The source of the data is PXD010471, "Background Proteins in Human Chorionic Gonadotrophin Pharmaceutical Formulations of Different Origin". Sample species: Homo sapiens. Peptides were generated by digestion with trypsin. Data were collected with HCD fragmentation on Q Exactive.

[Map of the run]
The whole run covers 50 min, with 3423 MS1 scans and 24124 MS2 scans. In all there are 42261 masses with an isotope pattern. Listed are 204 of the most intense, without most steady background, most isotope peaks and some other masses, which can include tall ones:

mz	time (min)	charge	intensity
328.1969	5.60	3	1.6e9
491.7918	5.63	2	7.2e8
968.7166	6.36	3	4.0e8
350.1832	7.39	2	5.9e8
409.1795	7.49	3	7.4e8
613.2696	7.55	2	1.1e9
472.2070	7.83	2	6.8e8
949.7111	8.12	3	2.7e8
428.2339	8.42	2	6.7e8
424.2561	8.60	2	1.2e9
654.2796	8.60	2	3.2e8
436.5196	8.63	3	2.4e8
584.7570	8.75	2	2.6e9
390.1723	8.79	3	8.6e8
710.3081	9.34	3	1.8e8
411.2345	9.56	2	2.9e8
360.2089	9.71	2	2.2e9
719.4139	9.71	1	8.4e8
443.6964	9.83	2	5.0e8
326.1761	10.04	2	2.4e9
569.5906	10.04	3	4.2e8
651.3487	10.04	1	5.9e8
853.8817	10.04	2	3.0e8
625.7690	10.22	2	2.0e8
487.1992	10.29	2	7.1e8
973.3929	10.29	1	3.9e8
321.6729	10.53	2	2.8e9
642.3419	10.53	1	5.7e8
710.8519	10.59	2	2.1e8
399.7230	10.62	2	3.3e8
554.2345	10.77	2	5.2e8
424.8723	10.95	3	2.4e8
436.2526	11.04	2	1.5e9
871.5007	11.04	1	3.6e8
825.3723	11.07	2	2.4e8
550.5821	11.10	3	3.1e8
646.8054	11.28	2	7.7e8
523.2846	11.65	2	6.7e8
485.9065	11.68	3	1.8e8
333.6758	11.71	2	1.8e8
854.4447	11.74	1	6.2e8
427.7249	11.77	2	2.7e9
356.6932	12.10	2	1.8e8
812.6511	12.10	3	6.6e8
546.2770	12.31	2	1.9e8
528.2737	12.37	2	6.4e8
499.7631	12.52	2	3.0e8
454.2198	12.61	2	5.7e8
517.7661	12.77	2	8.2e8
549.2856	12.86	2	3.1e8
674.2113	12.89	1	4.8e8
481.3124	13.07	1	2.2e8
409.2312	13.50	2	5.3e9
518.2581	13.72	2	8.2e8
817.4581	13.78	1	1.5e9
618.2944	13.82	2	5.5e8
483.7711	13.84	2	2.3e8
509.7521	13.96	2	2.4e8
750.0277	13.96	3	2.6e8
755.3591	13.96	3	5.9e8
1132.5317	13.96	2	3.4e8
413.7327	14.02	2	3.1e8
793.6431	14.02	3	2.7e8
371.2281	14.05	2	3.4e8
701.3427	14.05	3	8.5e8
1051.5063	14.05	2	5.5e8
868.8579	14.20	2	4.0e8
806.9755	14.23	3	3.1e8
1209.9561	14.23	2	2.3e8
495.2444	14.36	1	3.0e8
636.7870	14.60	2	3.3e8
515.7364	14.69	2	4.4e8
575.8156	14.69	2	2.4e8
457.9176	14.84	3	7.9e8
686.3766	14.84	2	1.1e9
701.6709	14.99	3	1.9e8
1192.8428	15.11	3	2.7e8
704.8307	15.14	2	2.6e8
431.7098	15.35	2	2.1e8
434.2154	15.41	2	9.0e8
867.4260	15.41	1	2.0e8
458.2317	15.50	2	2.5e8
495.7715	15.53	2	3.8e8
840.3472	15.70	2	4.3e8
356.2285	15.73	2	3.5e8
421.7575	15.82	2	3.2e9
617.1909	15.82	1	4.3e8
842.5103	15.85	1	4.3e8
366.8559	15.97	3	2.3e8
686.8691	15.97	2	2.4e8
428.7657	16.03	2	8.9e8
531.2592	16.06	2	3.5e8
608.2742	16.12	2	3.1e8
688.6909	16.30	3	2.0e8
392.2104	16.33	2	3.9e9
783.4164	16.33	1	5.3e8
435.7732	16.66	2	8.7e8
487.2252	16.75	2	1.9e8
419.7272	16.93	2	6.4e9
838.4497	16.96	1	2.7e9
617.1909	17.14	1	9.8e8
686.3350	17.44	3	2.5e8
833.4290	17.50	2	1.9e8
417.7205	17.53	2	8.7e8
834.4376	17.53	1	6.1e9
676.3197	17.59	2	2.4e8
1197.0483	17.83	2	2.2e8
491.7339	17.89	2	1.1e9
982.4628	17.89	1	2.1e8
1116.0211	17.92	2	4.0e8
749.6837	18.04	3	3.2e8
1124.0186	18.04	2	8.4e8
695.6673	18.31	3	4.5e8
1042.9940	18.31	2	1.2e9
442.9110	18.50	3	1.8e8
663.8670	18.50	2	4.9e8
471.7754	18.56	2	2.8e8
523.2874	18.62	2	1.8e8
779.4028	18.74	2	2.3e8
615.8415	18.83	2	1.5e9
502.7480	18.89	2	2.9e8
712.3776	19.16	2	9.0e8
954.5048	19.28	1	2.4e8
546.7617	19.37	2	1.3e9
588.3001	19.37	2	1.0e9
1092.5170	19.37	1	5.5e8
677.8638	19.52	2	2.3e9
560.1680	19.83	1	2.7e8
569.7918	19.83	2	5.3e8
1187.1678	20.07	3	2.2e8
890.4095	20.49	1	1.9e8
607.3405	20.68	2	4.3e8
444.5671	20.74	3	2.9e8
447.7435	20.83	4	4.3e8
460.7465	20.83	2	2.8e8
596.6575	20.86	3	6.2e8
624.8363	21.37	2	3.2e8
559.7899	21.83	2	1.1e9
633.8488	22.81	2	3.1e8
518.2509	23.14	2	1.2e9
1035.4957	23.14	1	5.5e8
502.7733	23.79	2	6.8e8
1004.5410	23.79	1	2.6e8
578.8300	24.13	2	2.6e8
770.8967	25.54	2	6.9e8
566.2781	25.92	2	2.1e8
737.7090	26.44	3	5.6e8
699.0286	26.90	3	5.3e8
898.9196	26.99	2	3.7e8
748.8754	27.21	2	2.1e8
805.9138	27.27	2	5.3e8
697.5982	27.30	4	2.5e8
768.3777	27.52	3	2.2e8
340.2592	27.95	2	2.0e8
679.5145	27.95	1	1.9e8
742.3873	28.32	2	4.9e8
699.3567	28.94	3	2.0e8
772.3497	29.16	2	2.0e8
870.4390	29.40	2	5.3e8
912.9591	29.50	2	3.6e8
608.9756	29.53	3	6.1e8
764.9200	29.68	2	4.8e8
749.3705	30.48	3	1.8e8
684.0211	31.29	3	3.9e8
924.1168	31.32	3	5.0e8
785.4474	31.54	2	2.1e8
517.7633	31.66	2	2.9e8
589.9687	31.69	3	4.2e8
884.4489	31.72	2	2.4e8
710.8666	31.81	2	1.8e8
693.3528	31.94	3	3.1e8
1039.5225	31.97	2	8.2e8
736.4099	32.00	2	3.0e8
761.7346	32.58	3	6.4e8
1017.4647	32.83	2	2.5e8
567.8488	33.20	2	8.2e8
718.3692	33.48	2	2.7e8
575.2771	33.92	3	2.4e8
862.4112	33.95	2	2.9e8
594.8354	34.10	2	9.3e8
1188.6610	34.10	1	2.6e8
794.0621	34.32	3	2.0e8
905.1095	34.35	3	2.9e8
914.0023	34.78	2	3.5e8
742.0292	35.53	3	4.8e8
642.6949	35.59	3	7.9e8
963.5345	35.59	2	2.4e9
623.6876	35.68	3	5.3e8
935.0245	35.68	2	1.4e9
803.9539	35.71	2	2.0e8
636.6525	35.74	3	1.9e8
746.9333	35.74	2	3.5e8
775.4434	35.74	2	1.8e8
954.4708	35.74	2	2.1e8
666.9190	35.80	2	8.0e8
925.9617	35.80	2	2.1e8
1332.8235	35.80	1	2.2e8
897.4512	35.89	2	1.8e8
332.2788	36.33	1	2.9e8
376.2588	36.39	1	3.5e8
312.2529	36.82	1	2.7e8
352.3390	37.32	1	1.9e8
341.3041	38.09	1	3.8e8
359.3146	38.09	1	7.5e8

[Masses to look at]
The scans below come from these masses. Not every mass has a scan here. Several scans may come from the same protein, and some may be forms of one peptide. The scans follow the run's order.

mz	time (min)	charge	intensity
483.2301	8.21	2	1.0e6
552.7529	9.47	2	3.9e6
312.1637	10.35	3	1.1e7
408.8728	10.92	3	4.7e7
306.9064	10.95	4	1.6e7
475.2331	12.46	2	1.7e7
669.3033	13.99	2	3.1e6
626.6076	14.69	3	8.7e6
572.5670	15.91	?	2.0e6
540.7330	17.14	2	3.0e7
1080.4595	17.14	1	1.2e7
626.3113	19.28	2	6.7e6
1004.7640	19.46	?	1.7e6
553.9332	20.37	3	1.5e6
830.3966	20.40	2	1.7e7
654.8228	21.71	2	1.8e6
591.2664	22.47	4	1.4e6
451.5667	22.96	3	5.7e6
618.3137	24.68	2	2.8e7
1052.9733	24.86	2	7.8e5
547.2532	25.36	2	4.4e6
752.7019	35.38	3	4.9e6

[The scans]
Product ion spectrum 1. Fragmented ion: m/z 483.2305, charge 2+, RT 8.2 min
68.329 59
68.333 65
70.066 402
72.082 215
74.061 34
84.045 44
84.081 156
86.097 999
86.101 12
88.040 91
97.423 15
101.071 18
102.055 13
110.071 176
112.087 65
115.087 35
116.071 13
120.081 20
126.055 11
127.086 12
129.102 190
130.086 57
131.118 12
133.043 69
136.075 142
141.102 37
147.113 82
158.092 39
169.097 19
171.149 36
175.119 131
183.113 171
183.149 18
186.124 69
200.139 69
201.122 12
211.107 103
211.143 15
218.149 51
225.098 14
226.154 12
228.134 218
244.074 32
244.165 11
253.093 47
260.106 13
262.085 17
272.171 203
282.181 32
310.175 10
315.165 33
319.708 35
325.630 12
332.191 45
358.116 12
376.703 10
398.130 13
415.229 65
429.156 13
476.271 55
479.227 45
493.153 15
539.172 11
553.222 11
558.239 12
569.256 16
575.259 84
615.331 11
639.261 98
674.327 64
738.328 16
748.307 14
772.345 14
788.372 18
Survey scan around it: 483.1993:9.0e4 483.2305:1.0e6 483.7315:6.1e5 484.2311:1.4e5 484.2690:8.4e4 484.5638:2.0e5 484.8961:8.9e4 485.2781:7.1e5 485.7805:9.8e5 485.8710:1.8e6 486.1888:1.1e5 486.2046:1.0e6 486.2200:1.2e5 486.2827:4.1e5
Proposed sequence: LNVC[+57.0215]M[+15.9949]NAK (firm, 99%)
Source protein: Folate receptor alpha (FOLR1, P15328) (or a close relative)
What each peak is:
72.082: immonium V
84.081: immonium K-NH3
86.097: immonium L/I
129.102: y1-H2O
130.086: y1-NH3
133.043: immonium C(cam)
147.113: y1
200.139: a2
201.122: y2-NH3
211.107: b2-NH3
218.149: y2
228.134: b2
260.106: internal-VC[+57.0215]
262.085: internal-M[+15.9949]N
310.175: b3-NH3
315.165: y3-NH3
332.191: y3
415.229: y4-CH4SO
479.227: y4
493.153: internal-C[+57.0215]M[+15.9949]NA
575.259: y5-CH4SO
639.261: y5
674.327: y6-CH4SO
738.328: y6
748.307: b6
788.372: y7-CH4SO

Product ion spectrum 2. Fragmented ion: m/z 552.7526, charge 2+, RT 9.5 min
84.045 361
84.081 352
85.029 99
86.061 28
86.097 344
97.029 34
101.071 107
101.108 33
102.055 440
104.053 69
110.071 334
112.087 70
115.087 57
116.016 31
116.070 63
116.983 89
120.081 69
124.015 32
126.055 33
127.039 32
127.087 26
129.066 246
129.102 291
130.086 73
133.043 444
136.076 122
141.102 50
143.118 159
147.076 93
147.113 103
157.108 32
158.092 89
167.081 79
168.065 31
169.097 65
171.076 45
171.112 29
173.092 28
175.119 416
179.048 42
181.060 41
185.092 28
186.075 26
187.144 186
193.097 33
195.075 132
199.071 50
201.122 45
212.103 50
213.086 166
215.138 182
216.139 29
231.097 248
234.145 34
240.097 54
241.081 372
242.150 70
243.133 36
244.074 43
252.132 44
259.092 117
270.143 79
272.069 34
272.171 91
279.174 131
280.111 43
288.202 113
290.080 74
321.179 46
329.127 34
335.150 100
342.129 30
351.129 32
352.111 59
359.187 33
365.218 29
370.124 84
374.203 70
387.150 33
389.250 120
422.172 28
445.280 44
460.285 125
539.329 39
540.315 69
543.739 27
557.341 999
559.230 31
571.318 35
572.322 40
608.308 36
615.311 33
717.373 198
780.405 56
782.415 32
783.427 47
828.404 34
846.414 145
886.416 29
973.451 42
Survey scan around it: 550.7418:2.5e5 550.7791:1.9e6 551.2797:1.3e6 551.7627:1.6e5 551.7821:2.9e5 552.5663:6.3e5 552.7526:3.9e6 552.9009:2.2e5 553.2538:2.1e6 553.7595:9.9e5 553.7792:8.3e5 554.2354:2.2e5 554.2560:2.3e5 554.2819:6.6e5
Proposed sequence: EEEC[+57.0215]PATLR (firm, 99%)
Source protein: Zinc-alpha-2-glycoprotein (AZGP1, P25311)
What each peak is:
84.045: immonium E-H2O
86.097: immonium L/I
102.055: a1
112.087: immonium R-NH3
133.043: immonium C(cam)
157.108: y1-H2O
158.092: y1-NH3
175.119: y1
231.097: a2
241.081: b2-H2O
252.132: internal-PAT-H2O
259.092: b2
270.143: internal-PAT
279.174: y5++
288.202: y2
329.127: internal-C[+57.0215]PA
359.187: y6++
370.124: b3-H2O
389.250: y3
460.285: y4
539.329: y5-H2O
540.315: y5-NH3
557.341: y5
717.373: y6
828.404: y7-H2O
846.414: y7

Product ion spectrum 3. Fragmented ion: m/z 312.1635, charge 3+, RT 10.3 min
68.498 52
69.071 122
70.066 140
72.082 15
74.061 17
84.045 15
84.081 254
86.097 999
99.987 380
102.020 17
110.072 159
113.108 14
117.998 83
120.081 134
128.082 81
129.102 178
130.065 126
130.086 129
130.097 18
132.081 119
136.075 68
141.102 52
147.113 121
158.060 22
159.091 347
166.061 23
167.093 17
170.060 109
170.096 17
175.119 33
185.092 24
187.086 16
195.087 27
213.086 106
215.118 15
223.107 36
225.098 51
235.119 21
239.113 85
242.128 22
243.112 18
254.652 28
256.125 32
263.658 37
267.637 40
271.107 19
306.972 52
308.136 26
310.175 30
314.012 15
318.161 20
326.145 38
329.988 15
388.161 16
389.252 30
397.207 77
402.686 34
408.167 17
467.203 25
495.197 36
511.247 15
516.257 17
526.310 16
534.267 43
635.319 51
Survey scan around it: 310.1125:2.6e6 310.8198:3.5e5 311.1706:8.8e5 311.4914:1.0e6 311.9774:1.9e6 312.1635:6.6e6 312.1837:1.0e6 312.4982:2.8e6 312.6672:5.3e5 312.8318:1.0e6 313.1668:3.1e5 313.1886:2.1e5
Proposed sequence: IWTHSYK (good, 85%)
Source protein: Folate receptor alpha (FOLR1, P15328)
What each peak is:
74.061: y1++
84.081: immonium K-NH3
86.097: immonium L/I
110.072: immonium H
129.102: y1-H2O
130.086: y1-NH3
136.075: immonium Y
147.113: y1
159.091: immonium W
225.098: internal-HS
239.113: internal-TH
267.637: y4++
308.136: internal-THS-H2O
310.175: y2
318.161: y5++
326.145: internal-THS
388.161: internal-HSY
397.207: y3
402.686: y6-NH3++
516.257: y4-H2O
534.267: y4
635.319: y5

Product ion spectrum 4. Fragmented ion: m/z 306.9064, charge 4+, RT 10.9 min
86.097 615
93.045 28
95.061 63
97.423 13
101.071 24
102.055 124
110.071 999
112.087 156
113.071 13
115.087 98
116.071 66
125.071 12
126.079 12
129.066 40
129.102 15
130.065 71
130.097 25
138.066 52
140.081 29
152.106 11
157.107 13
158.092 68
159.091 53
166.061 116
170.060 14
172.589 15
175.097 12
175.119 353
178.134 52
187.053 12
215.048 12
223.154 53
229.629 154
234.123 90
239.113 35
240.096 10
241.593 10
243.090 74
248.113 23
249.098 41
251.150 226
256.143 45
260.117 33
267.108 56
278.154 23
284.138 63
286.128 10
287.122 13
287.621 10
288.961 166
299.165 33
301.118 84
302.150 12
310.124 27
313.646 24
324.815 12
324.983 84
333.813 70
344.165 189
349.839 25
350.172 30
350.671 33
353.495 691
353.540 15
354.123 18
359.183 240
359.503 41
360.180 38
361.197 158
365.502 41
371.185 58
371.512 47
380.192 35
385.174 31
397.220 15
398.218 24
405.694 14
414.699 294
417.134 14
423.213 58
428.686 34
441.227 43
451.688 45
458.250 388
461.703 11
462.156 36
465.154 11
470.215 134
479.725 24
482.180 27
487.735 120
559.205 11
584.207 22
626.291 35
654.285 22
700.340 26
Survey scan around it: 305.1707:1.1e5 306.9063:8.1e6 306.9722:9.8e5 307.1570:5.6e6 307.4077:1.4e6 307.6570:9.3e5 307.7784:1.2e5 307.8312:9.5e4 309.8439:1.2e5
Proposed sequence: LHEQCRPWR (firm, 99%)
Source protein: Folate receptor alpha (FOLR1, P15328)
What each peak is:
86.097: immonium L/I
101.071: immonium Q
102.055: immonium E
110.071: immonium H
112.087: immonium R-NH3
126.079: b2++
157.107: y1-H2O
158.092: y1-NH3
159.091: immonium W
172.589: y2-NH3++
175.119: y1
223.154: a2
229.629: y3++
239.113: internal-HE-CO
249.098: internal-HE-H2O
251.150: b2
256.143: internal-PW-CO
260.117: internal-CR
267.108: internal-HE
284.138: internal-PW
299.165: y4-NH3++
350.671: y5-NH3++
359.183: y5++
361.197: y2
380.192: b3
414.699: y6-NH3++
423.213: y6++
441.227: y3-NH3
458.250: y3
487.735: y7++
700.340: y5-NH3

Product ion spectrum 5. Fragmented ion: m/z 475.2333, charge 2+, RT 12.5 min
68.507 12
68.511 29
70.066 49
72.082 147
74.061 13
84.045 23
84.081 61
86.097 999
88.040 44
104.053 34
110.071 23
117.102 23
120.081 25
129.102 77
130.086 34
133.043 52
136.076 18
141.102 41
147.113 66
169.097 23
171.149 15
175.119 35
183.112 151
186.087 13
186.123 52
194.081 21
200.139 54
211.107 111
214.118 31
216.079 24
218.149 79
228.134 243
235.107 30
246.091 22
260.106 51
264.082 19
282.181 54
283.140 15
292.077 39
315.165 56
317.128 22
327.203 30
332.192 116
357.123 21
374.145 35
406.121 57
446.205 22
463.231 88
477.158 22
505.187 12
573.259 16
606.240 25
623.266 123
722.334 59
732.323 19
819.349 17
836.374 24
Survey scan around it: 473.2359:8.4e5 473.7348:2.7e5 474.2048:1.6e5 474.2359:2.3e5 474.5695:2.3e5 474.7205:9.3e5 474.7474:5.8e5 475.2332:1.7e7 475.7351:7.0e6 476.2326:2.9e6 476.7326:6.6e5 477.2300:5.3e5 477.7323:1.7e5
Compared with scan 1, the neutral mass is about 15.99 Da lighter. Recurring here: that scan's b2, y1, y2 and y3. Moved by the same mass: scan 1's b6 to 732.323, y4 to 463.231, y5 to 623.266, y6 to 722.334.
Proposed sequence: LNVC[+57.0215]MNAK (firm, 99%)
Source protein: Folate receptor alpha (FOLR1, P15328) (or a close relative)
What each peak is:
72.082: immonium V
84.081: immonium K-NH3
86.097: immonium L/I
104.053: immonium M
129.102: y1-H2O
130.086: y1-NH3
133.043: immonium C(cam)
147.113: y1
186.087: internal-NA
186.123: internal-NV-CO
200.139: a2
211.107: b2-NH3
214.118: internal-NV
218.149: y2
228.134: b2
246.091: internal-MN
260.106: internal-VC[+57.0215]
264.082: internal-C[+57.0215]M-CO
292.077: internal-C[+57.0215]M
315.165: y3-NH3
317.128: internal-MNA
327.203: b3
332.192: y3
406.121: internal-C[+57.0215]MN
446.205: y4-NH3
463.231: y4
477.158: internal-C[+57.0215]MNA
505.187: internal-NVC[+57.0215]M
606.240: y5-NH3
623.266: y5
722.334: y6
732.323: b6
819.349: y7-NH3
836.374: y7

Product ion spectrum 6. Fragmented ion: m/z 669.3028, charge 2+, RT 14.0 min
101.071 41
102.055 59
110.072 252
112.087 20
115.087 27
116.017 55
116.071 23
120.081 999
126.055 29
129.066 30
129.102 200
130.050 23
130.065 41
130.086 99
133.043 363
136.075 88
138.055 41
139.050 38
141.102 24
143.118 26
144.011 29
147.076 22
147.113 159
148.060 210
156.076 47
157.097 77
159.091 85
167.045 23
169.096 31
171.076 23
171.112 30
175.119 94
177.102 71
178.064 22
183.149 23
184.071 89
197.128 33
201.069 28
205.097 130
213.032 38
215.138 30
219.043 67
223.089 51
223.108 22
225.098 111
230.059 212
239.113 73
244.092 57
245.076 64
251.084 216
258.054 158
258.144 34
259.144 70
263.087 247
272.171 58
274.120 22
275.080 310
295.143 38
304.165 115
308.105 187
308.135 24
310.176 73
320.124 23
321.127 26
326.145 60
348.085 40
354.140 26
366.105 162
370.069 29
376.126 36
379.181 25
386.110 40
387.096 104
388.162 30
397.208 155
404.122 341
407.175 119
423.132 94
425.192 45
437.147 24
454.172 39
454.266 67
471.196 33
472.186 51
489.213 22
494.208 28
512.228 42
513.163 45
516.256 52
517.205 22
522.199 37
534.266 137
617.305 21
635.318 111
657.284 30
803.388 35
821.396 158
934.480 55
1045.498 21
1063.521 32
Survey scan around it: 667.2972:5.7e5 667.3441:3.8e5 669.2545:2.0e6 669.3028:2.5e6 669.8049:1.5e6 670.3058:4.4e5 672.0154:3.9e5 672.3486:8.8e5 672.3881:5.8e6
Relative to scan 3, the neutral mass is about 403.12 Da heavier. Recurring here: that scan's y1, y2, y3, y4 and y5.
Proposed sequence: C[+57.0215]NEIWTHSYK (firm, 99%)
Source protein: Folate receptor alpha (FOLR1, P15328)
What each peak is:
102.055: immonium E
110.072: immonium H
129.102: y1-H2O
130.086: y1-NH3
133.043: a1
136.075: immonium Y
147.113: y1
159.091: immonium W
258.054: b2-NH3
275.080: b2
308.135: internal-THS-H2O
310.176: y2
326.145: internal-THS
376.126: a3
386.110: b3-H2O
387.096: b3-NH3
388.162: internal-HSY
397.208: y3
404.122: b3
425.192: internal-WTH
471.196: b7++
489.213: a4
512.228: internal-WTHS
516.256: y4-H2O
517.205: b4
534.266: y4
617.305: y5-H2O
635.318: y5
803.388: y6-H2O
821.396: y6
934.480: y7
1045.498: y8-H2O
1063.521: y8

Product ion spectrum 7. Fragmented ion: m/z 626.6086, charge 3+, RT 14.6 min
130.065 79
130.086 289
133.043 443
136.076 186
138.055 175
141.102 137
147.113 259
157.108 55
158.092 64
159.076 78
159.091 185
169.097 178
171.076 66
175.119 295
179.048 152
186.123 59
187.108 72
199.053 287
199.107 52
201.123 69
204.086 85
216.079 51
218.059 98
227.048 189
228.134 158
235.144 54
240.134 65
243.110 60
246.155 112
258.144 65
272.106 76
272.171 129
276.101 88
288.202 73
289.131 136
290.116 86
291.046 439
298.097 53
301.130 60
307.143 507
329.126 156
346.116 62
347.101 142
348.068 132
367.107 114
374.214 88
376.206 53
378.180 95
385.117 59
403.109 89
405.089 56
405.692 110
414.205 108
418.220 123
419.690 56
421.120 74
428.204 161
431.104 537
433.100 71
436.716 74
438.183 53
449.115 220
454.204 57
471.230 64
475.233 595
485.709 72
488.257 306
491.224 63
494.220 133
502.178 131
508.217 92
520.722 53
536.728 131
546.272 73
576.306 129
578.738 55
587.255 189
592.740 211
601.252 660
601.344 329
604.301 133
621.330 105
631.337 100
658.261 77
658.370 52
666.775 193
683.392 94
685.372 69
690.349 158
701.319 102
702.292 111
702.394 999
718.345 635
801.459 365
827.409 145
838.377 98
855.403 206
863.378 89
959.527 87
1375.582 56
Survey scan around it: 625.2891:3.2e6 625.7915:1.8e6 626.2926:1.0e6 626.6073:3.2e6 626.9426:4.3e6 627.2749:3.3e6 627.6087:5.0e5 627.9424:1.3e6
Proposed sequence: RFNWNHC[+57.0215]GEMAPAC[+57.0215]K (firm, 99%)
Source protein: Folate receptor alpha (FOLR1, P15328)
What each peak is:
130.086: y1-NH3
133.043: immonium C(cam)
147.113: y1
159.091: immonium W
240.134: internal-APA
289.131: y2-H2O
290.116: y2-NH3
307.143: y2
329.126: internal-PAC[+57.0215]
347.101: internal-C[+57.0215]GE
378.180: y3
418.220: b3
419.690: b6-NH3++
428.204: b6++
475.233: y4
508.217: b7++
536.728: b8++
546.272: y5
576.306: a4
592.740: b9-NH3++
601.252: b9++
604.301: b4
658.261: b10-NH3++
666.775: b10++
690.349: a5
701.319: b5-NH3
702.292: b11++
718.345: b5
827.409: a6
838.377: b6-NH3
855.403: b6
863.378: y8

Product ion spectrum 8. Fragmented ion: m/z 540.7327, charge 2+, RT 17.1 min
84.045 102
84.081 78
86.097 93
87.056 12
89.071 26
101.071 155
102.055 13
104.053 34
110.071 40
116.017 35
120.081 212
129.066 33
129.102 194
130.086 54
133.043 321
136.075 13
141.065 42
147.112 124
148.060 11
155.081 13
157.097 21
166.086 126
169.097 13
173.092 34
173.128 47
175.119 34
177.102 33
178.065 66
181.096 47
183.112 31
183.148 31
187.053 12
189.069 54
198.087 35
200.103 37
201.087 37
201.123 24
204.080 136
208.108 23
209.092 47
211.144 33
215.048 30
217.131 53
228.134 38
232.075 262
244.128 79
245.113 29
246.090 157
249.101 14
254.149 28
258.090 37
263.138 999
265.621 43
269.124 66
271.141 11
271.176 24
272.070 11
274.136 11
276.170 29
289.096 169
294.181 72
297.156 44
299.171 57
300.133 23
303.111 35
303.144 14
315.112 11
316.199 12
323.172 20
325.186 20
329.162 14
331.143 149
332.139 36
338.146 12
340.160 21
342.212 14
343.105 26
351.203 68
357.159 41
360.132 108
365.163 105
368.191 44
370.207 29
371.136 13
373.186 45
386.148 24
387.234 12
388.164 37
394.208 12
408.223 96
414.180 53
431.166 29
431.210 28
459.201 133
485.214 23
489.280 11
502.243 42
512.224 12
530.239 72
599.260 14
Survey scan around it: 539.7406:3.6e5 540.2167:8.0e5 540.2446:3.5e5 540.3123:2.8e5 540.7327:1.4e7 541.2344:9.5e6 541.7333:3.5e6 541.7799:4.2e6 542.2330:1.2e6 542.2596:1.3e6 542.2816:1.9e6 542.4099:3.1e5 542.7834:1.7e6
Proposed sequence: C[+57.0215]AVGAAC[+57.0215]QPF (firm, 99%)
Source protein: Folate receptor alpha (FOLR1, P15328)
What each peak is:
84.045: immonium Q-NH3
101.071: immonium Q
120.081: immonium F
133.043: a1
166.086: y1
200.103: internal-GAA
204.080: a2
228.134: internal-AVG
232.075: b2
263.138: y2
299.171: internal-AVGA
303.111: internal-AAC[+57.0215]
303.144: a3
331.143: b3
360.132: internal-AC[+57.0215]Q
373.186: y3-H2O
386.148: internal-C[+57.0215]QP
388.164: b4
431.166: internal-AAC[+57.0215]Q
459.201: b5
502.243: a6
512.224: b6-H2O
530.239: b6

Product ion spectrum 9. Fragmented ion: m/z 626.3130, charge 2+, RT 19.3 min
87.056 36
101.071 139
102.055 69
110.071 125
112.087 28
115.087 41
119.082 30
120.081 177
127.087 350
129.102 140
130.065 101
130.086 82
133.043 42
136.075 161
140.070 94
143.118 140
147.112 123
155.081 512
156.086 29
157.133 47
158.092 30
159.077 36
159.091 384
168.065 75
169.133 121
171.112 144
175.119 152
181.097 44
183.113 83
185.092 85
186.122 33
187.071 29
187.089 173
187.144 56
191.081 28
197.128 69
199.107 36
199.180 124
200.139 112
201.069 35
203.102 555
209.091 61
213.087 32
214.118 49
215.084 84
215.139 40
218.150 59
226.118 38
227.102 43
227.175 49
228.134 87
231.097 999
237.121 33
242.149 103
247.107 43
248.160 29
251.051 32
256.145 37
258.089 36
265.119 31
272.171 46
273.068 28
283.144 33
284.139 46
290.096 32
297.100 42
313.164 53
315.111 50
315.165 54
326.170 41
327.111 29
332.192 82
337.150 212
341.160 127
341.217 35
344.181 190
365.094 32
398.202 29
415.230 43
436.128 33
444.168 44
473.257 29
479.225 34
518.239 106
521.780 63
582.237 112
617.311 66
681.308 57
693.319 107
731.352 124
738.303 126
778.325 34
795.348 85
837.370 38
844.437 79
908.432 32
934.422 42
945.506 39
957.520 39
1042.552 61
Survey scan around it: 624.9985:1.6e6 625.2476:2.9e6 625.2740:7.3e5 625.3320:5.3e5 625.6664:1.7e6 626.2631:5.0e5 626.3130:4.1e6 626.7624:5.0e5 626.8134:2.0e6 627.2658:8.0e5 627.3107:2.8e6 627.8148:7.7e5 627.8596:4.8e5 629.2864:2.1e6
Relative to scan 1, this peptide measures about 286.16 Da heavier. Shared peaks include that scan's y1, y2, y3 and y4.
Proposed sequence: TELLNVCM[+15.9949]NAK (firm, 99%)
Source protein: Folate receptor alpha (FOLR1, P15328)
What each peak is:
87.056: immonium N
102.055: immonium E
129.102: y1-H2O
130.086: y1-NH3
147.112: y1
200.139: y2-H2O
203.102: a2
213.087: b2-H2O
218.150: y2
231.097: b2
315.165: y3-NH3
326.170: b3-H2O
332.192: y3
341.160: y6++
341.217: internal-LLN
344.181: b3
365.094: internal-CM[+15.9949]N
415.230: y4-CH4SO
436.128: internal-CM[+15.9949]NA
479.225: y4
518.239: y5-CH4SO
582.237: y5
617.311: y6-CH4SO
681.308: y6
731.352: y7-CH4SO
778.325: y7-NH3
795.348: y7
844.437: y8-CH4SO
908.432: y8
957.520: y9-CH4SO

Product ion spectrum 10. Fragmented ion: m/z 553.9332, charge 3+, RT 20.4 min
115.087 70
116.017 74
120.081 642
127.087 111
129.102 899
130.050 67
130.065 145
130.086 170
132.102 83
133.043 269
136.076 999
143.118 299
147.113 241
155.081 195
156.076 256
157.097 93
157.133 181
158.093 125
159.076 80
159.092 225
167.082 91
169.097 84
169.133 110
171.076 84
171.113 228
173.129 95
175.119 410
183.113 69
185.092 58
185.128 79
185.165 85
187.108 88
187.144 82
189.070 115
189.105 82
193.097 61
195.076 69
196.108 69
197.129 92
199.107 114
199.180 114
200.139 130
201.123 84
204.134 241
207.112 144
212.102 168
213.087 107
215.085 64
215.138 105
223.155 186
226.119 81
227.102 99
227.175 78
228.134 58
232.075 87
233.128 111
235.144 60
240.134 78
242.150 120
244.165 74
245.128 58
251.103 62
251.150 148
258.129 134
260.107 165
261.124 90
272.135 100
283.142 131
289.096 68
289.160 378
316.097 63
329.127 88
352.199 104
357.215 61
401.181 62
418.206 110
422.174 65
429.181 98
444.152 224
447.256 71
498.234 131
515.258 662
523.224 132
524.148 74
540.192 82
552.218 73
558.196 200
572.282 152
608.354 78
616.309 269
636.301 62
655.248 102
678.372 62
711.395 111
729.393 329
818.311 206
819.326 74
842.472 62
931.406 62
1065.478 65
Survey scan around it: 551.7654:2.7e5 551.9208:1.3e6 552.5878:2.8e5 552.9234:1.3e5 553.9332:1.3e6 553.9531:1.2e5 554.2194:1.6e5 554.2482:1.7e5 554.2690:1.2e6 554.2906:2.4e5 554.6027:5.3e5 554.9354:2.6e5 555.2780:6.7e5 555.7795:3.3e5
Proposed sequence: NPCQDPYILTPENR (firm, 99%)
Source protein: EGF-containing fibulin-like extracellular matrix protein 1 (EFEMP1, Q12805)
What each peak is:
136.076: immonium Y
158.093: y1-NH3
175.119: y1
195.076: b2-NH3
212.102: b2
258.129: y4++
272.135: y2-NH3
289.160: y2
329.127: internal-PCQ
401.181: y3-NH3
418.206: y3
444.152: internal-PCQD
498.234: y4-NH3
515.258: y4
540.192: b5-H2O
558.196: b5
616.309: y5
655.248: b6
729.393: y6
818.311: b7
842.472: y7
931.406: b8

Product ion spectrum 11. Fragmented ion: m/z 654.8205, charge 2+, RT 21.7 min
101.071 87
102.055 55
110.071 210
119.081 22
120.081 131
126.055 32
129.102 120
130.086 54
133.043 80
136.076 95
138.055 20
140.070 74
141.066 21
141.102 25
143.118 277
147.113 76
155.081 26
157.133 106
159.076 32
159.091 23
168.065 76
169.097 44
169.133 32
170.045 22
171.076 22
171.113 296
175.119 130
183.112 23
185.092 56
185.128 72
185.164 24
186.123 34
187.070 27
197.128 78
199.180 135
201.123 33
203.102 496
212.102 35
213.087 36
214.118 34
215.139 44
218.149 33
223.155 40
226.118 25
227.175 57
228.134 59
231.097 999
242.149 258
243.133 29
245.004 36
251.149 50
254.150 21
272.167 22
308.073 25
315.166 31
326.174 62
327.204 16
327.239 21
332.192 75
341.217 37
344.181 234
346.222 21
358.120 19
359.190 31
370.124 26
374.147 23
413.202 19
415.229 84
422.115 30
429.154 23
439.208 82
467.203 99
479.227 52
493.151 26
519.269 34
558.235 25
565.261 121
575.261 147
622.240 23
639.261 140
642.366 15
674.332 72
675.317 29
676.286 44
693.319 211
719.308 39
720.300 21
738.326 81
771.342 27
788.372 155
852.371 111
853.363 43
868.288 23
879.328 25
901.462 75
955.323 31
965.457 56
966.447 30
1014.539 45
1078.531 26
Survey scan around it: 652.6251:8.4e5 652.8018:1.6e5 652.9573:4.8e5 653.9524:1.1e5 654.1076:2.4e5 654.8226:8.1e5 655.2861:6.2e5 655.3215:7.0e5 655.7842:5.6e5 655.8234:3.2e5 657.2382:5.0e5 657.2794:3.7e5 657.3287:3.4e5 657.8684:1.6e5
Against scan 9, the neutral mass is about 57.02 Da heavier. Shared peaks include scan 9's b2, b3, y1, y2, y3 and y4. Shifted by that mass: that scan's y5 to 639.261, y6 to 738.326, y7 to 852.371, y8 to 965.457.
Proposed sequence: TELLNVC[+57.0215]M[+15.9949]NAK (firm, 99%)
Source protein: Folate receptor alpha (FOLR1, P15328)
What each peak is:
102.055: immonium E
129.102: y1-H2O
130.086: y1-NH3
133.043: immonium C(cam)
147.113: y1
201.123: y2-NH3
203.102: a2
213.087: b2-H2O
218.149: y2
231.097: b2
315.166: y3-NH3
326.174: b3-H2O
327.204: internal-LNV
332.192: y3
341.217: internal-LLN
344.181: b3
374.147: internal-NVC[+57.0215]
415.229: y4-CH4SO
422.115: internal-C[+57.0215]M[+15.9949]N
479.227: y4
493.151: internal-C[+57.0215]M[+15.9949]NA
575.261: y5-CH4SO
639.261: y5
674.332: y6-CH4SO
738.326: y6
788.372: y7-CH4SO
852.371: y7
965.457: y8
1014.539: y9-CH4SO
1078.531: y9

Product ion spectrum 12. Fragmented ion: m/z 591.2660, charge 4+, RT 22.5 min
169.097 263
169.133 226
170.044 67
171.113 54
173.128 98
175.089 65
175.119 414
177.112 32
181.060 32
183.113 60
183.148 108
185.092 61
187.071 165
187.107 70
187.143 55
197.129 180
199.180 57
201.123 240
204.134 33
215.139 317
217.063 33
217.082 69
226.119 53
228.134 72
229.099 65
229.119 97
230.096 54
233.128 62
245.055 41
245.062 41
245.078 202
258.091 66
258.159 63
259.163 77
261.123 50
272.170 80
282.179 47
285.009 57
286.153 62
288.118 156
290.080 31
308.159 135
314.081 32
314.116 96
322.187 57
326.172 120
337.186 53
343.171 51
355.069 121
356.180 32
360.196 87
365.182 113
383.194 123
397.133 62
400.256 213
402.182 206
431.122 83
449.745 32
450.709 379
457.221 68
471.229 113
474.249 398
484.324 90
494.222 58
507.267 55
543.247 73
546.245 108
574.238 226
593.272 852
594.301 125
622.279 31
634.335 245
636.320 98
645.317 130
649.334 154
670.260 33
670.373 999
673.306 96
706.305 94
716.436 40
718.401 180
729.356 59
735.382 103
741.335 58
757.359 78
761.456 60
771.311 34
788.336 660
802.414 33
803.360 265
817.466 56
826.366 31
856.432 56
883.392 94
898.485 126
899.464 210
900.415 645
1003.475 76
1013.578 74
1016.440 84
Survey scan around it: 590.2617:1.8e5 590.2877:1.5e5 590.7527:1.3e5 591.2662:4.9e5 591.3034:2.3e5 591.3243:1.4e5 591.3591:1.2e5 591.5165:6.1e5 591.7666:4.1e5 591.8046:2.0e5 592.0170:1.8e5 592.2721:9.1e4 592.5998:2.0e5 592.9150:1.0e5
Proposed sequence: RGEQCVDIDECTIPPYCHQR (firm, 99%)
Source protein: EGF-containing fibulin-like extracellular matrix protein 1 (EFEMP1, Q12805)
What each peak is:
175.119: y1
286.153: y2-NH3
343.171: b3
402.182: y6++
450.709: y7++
471.229: b4
543.247: y4
546.245: a5
574.238: b5
673.306: b6
706.305: y5
771.311: b7-NH3
788.336: b7
803.360: y6
900.415: y7
1016.440: b9

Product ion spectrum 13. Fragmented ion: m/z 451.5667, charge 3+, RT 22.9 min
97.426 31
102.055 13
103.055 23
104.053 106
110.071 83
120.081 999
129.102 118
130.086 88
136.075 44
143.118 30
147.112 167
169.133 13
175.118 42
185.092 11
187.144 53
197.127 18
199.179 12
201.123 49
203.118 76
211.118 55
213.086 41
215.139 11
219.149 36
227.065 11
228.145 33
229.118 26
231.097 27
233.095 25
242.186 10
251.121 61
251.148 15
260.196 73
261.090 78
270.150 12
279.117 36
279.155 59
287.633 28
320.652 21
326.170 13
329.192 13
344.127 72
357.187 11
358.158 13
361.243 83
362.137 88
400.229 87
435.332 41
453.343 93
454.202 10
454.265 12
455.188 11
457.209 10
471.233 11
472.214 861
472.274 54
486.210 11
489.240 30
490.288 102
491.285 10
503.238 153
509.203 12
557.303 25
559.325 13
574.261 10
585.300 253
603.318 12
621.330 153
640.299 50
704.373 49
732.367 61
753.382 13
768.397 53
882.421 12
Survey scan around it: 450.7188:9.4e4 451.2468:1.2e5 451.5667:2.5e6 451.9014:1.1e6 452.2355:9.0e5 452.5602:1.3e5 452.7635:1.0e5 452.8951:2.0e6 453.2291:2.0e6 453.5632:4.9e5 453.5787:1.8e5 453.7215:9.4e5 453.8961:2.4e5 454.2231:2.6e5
Proposed sequence: AREDIFMETLK (firm, 99%)
Source protein: Zinc-alpha-2-glycoprotein (AZGP1, P25311)
What each peak is:
102.055: immonium E
104.053: immonium M
120.081: immonium F
129.102: y1-H2O
130.086: y1-NH3
147.112: y1
187.144: internal-TL-CO
197.127: internal-TL-H2O
201.123: internal-DI-CO
211.118: b2-NH3
213.086: internal-ET-H2O
215.139: internal-TL
228.145: b2
229.118: internal-DI
231.097: internal-ET
233.095: internal-ME-CO
242.186: y2-H2O
251.121: internal-FM-CO
260.196: y2
261.090: internal-ME
279.117: internal-FM
329.192: a3
344.127: internal-MET-H2O
357.187: b3
358.158: internal-EDI
361.243: y3
362.137: internal-MET
454.202: b4-H2O
455.188: b4-NH3
472.214: b4
472.274: y4-H2O
490.288: y4
509.203: internal-FMET
557.303: a5
585.300: b5
603.318: y5-H2O
621.330: y5
704.373: a6
732.367: b6
768.397: y6

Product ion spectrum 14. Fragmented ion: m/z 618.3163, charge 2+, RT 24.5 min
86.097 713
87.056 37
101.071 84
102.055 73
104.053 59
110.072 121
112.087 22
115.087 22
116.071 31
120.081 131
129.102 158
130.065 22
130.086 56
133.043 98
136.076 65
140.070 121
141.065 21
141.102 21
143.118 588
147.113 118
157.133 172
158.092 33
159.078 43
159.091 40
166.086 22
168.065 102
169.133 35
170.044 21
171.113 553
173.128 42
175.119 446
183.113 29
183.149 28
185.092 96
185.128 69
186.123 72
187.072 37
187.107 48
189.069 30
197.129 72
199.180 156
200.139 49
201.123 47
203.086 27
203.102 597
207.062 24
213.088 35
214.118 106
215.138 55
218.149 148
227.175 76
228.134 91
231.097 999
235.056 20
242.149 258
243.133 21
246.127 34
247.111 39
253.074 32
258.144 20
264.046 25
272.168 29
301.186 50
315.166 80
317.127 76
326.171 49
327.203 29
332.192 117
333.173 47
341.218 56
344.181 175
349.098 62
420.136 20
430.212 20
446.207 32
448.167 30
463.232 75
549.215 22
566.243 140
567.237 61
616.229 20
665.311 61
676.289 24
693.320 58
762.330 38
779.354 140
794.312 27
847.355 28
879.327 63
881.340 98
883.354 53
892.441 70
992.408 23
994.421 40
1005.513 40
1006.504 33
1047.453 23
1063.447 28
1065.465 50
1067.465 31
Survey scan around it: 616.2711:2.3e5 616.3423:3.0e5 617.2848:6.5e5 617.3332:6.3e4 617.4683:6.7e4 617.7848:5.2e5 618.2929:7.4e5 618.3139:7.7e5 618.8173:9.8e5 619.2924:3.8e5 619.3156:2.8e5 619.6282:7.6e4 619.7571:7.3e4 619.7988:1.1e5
Against scan 9, the neutral mass is about 15.99 Da lighter. Recurring here: that scan's b2, b3, y1, y2 and y3. Shifted by that mass: scan 9's y4 to 463.232, y5 to 566.243, y6 to 665.311, y7 to 779.354, y8 to 892.441.
Proposed sequence: TELLNVCMNAK (firm, 99%)
Source protein: Folate receptor alpha (FOLR1, P15328)
What each peak is:
86.097: immonium L/I
87.056: immonium N
102.055: immonium E
104.053: immonium M
129.102: y1-H2O
130.086: y1-NH3
147.113: y1
200.139: y2-H2O
201.123: y2-NH3
203.102: a2
213.088: b2-H2O
218.149: y2
231.097: b2
315.166: y3-NH3
317.127: internal-NVC
326.171: b3-H2O
327.203: internal-LNV
332.192: y3
341.218: internal-LLN
344.181: b3
349.098: internal-CMN
420.136: internal-CMNA
430.212: internal-LNVC
446.207: y4-NH3
448.167: internal-NVCM
463.232: y4
549.215: y5-NH3
566.243: y5
665.311: y6
762.330: y7-NH3
779.354: y7
892.441: y8
1005.513: y9

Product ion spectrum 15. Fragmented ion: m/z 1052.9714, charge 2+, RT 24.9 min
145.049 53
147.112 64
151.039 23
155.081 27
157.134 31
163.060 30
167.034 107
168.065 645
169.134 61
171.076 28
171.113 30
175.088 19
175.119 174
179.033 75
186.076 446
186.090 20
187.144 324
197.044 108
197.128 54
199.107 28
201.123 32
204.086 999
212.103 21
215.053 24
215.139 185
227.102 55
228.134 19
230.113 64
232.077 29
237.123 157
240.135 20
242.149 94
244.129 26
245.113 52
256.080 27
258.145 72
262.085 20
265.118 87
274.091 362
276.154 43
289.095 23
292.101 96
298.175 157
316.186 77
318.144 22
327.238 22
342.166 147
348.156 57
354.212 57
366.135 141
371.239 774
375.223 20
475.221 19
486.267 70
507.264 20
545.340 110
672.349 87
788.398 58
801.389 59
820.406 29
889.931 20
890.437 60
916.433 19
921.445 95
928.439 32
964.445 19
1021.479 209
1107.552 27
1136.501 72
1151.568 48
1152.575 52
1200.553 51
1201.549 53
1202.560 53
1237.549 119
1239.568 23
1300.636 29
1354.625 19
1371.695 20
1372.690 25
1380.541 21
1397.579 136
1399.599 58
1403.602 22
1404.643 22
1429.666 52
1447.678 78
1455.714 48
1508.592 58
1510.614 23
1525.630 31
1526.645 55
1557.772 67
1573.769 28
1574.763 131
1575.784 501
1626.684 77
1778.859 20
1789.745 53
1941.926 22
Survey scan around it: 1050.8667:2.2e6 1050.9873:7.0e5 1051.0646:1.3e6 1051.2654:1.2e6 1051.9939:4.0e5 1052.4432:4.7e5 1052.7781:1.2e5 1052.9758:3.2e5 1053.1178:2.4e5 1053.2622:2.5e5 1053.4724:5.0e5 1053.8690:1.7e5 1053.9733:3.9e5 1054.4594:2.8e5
Proposed sequence: TITYTQC[+57.0215]TDGYEWDPVR (firm, 99%)
Source protein: EGF-containing fibulin-like extracellular matrix protein 1 (EFEMP1, Q12805)
What each peak is:
175.119: y1
187.144: a2
197.128: b2-H2O
215.139: b2
298.175: b3-H2O
316.186: b3
354.212: y3-NH3
371.239: y3
486.267: y4
672.349: y5
801.389: y6
964.445: y7
1021.479: y8
1136.501: y9
1237.549: y10
1380.541: y11-NH3
1397.579: y11
1525.630: y12
1526.645: y12 isotope
1626.684: y13
1789.745: y14

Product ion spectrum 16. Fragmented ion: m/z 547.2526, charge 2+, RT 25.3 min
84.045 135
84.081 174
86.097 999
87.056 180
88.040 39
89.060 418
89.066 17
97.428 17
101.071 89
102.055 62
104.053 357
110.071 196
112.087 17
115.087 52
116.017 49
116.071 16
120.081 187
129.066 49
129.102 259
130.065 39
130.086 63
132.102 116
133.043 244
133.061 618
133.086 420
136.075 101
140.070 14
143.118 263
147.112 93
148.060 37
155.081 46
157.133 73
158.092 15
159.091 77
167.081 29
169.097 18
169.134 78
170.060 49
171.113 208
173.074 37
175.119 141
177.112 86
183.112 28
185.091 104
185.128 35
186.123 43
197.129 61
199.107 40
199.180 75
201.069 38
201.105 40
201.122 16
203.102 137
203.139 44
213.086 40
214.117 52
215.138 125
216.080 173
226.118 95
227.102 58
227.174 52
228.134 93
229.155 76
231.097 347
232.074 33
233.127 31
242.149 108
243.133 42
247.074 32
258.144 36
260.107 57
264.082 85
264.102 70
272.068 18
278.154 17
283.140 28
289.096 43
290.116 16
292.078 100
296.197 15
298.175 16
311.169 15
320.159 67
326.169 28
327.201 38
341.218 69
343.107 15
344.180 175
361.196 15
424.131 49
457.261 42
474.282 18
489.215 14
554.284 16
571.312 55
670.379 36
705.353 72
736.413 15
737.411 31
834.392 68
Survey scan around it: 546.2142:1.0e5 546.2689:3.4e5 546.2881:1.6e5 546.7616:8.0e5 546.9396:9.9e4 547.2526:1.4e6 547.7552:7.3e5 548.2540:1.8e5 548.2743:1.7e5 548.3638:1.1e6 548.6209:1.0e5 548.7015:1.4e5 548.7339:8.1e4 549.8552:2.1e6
Relative to scan 11, the neutral mass is about 215.14 Da lighter. Recurring here: scan 11's b2 and b3. Moved by the same mass: that scan's y5 to 424.131 (y3 here).
Proposed sequence: TELLNVC[+57.0215]MN (firm, 99%)
Source protein: Folate receptor alpha (FOLR1, P15328)
What each peak is:
84.045: immonium E-H2O
86.097: immonium L/I
87.056: immonium N
102.055: immonium E
104.053: immonium M
133.043: immonium C(cam)
133.061: y1
203.102: a2
213.086: b2-H2O
231.097: b2
247.074: y2-NH3
264.102: y2
326.169: b3-H2O
327.201: internal-LNV
341.218: internal-LLN
344.180: b3
424.131: y3
457.261: b4
554.284: b5-NH3
571.312: b5
670.379: b6

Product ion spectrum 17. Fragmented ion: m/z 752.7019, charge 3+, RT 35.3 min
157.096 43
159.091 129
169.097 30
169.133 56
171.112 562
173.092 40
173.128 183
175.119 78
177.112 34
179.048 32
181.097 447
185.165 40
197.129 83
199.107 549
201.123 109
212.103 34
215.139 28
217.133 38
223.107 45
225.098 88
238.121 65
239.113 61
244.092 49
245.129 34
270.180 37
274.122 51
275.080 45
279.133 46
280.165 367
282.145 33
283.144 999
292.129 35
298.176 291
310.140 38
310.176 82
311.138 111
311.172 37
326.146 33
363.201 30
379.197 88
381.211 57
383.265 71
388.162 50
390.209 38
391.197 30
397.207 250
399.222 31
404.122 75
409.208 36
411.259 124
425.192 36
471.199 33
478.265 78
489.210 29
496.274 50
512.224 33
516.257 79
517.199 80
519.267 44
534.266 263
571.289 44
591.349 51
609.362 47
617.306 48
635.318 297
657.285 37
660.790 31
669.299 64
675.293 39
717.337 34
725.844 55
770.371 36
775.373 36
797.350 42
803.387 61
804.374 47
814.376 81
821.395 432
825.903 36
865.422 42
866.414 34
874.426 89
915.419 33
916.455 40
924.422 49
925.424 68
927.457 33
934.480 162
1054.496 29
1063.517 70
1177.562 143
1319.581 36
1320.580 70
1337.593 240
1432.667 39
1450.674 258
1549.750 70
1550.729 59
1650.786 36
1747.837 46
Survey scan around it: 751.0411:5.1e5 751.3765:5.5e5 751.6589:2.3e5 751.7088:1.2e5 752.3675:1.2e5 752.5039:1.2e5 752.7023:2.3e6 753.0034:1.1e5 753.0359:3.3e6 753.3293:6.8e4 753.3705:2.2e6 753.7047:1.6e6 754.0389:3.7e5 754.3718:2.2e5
Relative to scan 6, this peptide measures about 918.49 Da heavier. Recurring here: that scan's y2, y3, y4, y5, y6, y7 and y8.
Proposed sequence: YFPTPTVLC[+57.0215]NEIWTHSYK (firm, 99%)
Source protein: Folate receptor alpha (FOLR1, P15328)
What each peak is:
159.091: immonium W
173.128: internal-TV-CO
199.107: y3++
201.123: internal-TV
217.133: internal-FP-CO
225.098: internal-HS
239.113: internal-TH
244.092: internal-NE
245.129: internal-FP
274.122: internal-LC[+57.0215]
275.080: internal-C[+57.0215]N
280.165: internal-PTV-H2O
283.144: a2
298.176: internal-PTV
310.176: y2
311.138: b2
326.146: internal-THS
379.197: y3-H2O
388.162: internal-LC[+57.0215]N
397.207: y3
399.222: internal-TPTV
404.122: internal-C[+57.0215]NE
411.259: internal-PTVL
425.192: internal-WTH
489.210: internal-THSY
496.274: internal-PTPTV
512.224: internal-WTHS
516.257: y4-H2O
534.266: y4
571.289: internal-PTVLC[+57.0215]
609.362: internal-PTPTVL
617.306: y5-H2O
635.318: y5
660.790: y10-NH3++
669.299: y10++
717.337: y11-NH3++
725.844: y11++
775.373: y12++
803.387: y6-H2O
804.374: y6-NH3
821.395: y6
825.903: y13++
865.422: y14-H2O++
874.426: y14++
934.480: y7
1063.517: y8
1177.562: y9
1319.581: y10-H2O
1320.580: y10-NH3
1337.593: y10
1432.667: y11-H2O
1450.674: y11
1549.750: y12
1650.786: y13
1747.837: y14

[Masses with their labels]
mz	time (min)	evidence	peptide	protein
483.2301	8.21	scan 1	LNVC[+57.0215]M[+15.9949]NAK	FOLR1 (or a close relative)
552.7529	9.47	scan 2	EEEC[+57.0215]PATLR	AZGP1
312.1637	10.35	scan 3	IWTHSYK	FOLR1
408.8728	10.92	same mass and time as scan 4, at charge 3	LHEQCRPWR	FOLR1
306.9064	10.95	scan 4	LHEQCRPWR	FOLR1
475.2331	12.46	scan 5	LNVC[+57.0215]MNAK	FOLR1 (or a close relative)
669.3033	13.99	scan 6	C[+57.0215]NEIWTHSYK	FOLR1
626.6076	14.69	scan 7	RFNWNHC[+57.0215]GEMAPAC[+57.0215]K	FOLR1
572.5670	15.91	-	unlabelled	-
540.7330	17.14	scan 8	C[+57.0215]AVGAAC[+57.0215]QPF	FOLR1
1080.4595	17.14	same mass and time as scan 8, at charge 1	C[+57.0215]AVGAAC[+57.0215]QPF	FOLR1
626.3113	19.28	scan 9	TELLNVCM[+15.9949]NAK	FOLR1
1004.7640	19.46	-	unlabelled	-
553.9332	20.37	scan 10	NPCQDPYILTPENR	EFEMP1
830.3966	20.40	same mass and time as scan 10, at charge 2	NPCQDPYILTPENR	EFEMP1
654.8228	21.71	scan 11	TELLNVC[+57.0215]M[+15.9949]NAK	FOLR1
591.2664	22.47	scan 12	RGEQCVDIDECTIPPYCHQR	EFEMP1
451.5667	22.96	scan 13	AREDIFMETLK	AZGP1
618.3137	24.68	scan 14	TELLNVCMNAK	FOLR1
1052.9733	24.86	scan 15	TITYTQC[+57.0215]TDGYEWDPVR	EFEMP1
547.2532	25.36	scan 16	TELLNVC[+57.0215]MN	FOLR1
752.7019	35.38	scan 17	YFPTPTVLC[+57.0215]NEIWTHSYK	FOLR1

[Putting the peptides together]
- Scans 1, 3, 4, 5, 6, 7, 8, 9, 11, 14, 16 and 17: 9 peptides of Folate receptor alpha (FOLR1, P15328). These scans cover residues 31-41, 53-61, 83-97, 169-178 and 181-198 of its 257 residues. 1 of the peptides could also come from a close relative.
- Scans 2 and 13: 2 peptides of Zinc-alpha-2-glycoprotein (AZGP1, P25311). These scans cover residues 92-102 and 183-191 of its 298 residues.
- Scans 10, 12 and 15: 3 peptides of EGF-containing fibulin-like extracellular matrix protein 1 (EFEMP1, Q12805). These scans cover residues 23-39, 208-227 and 363-376 of its 493 residues.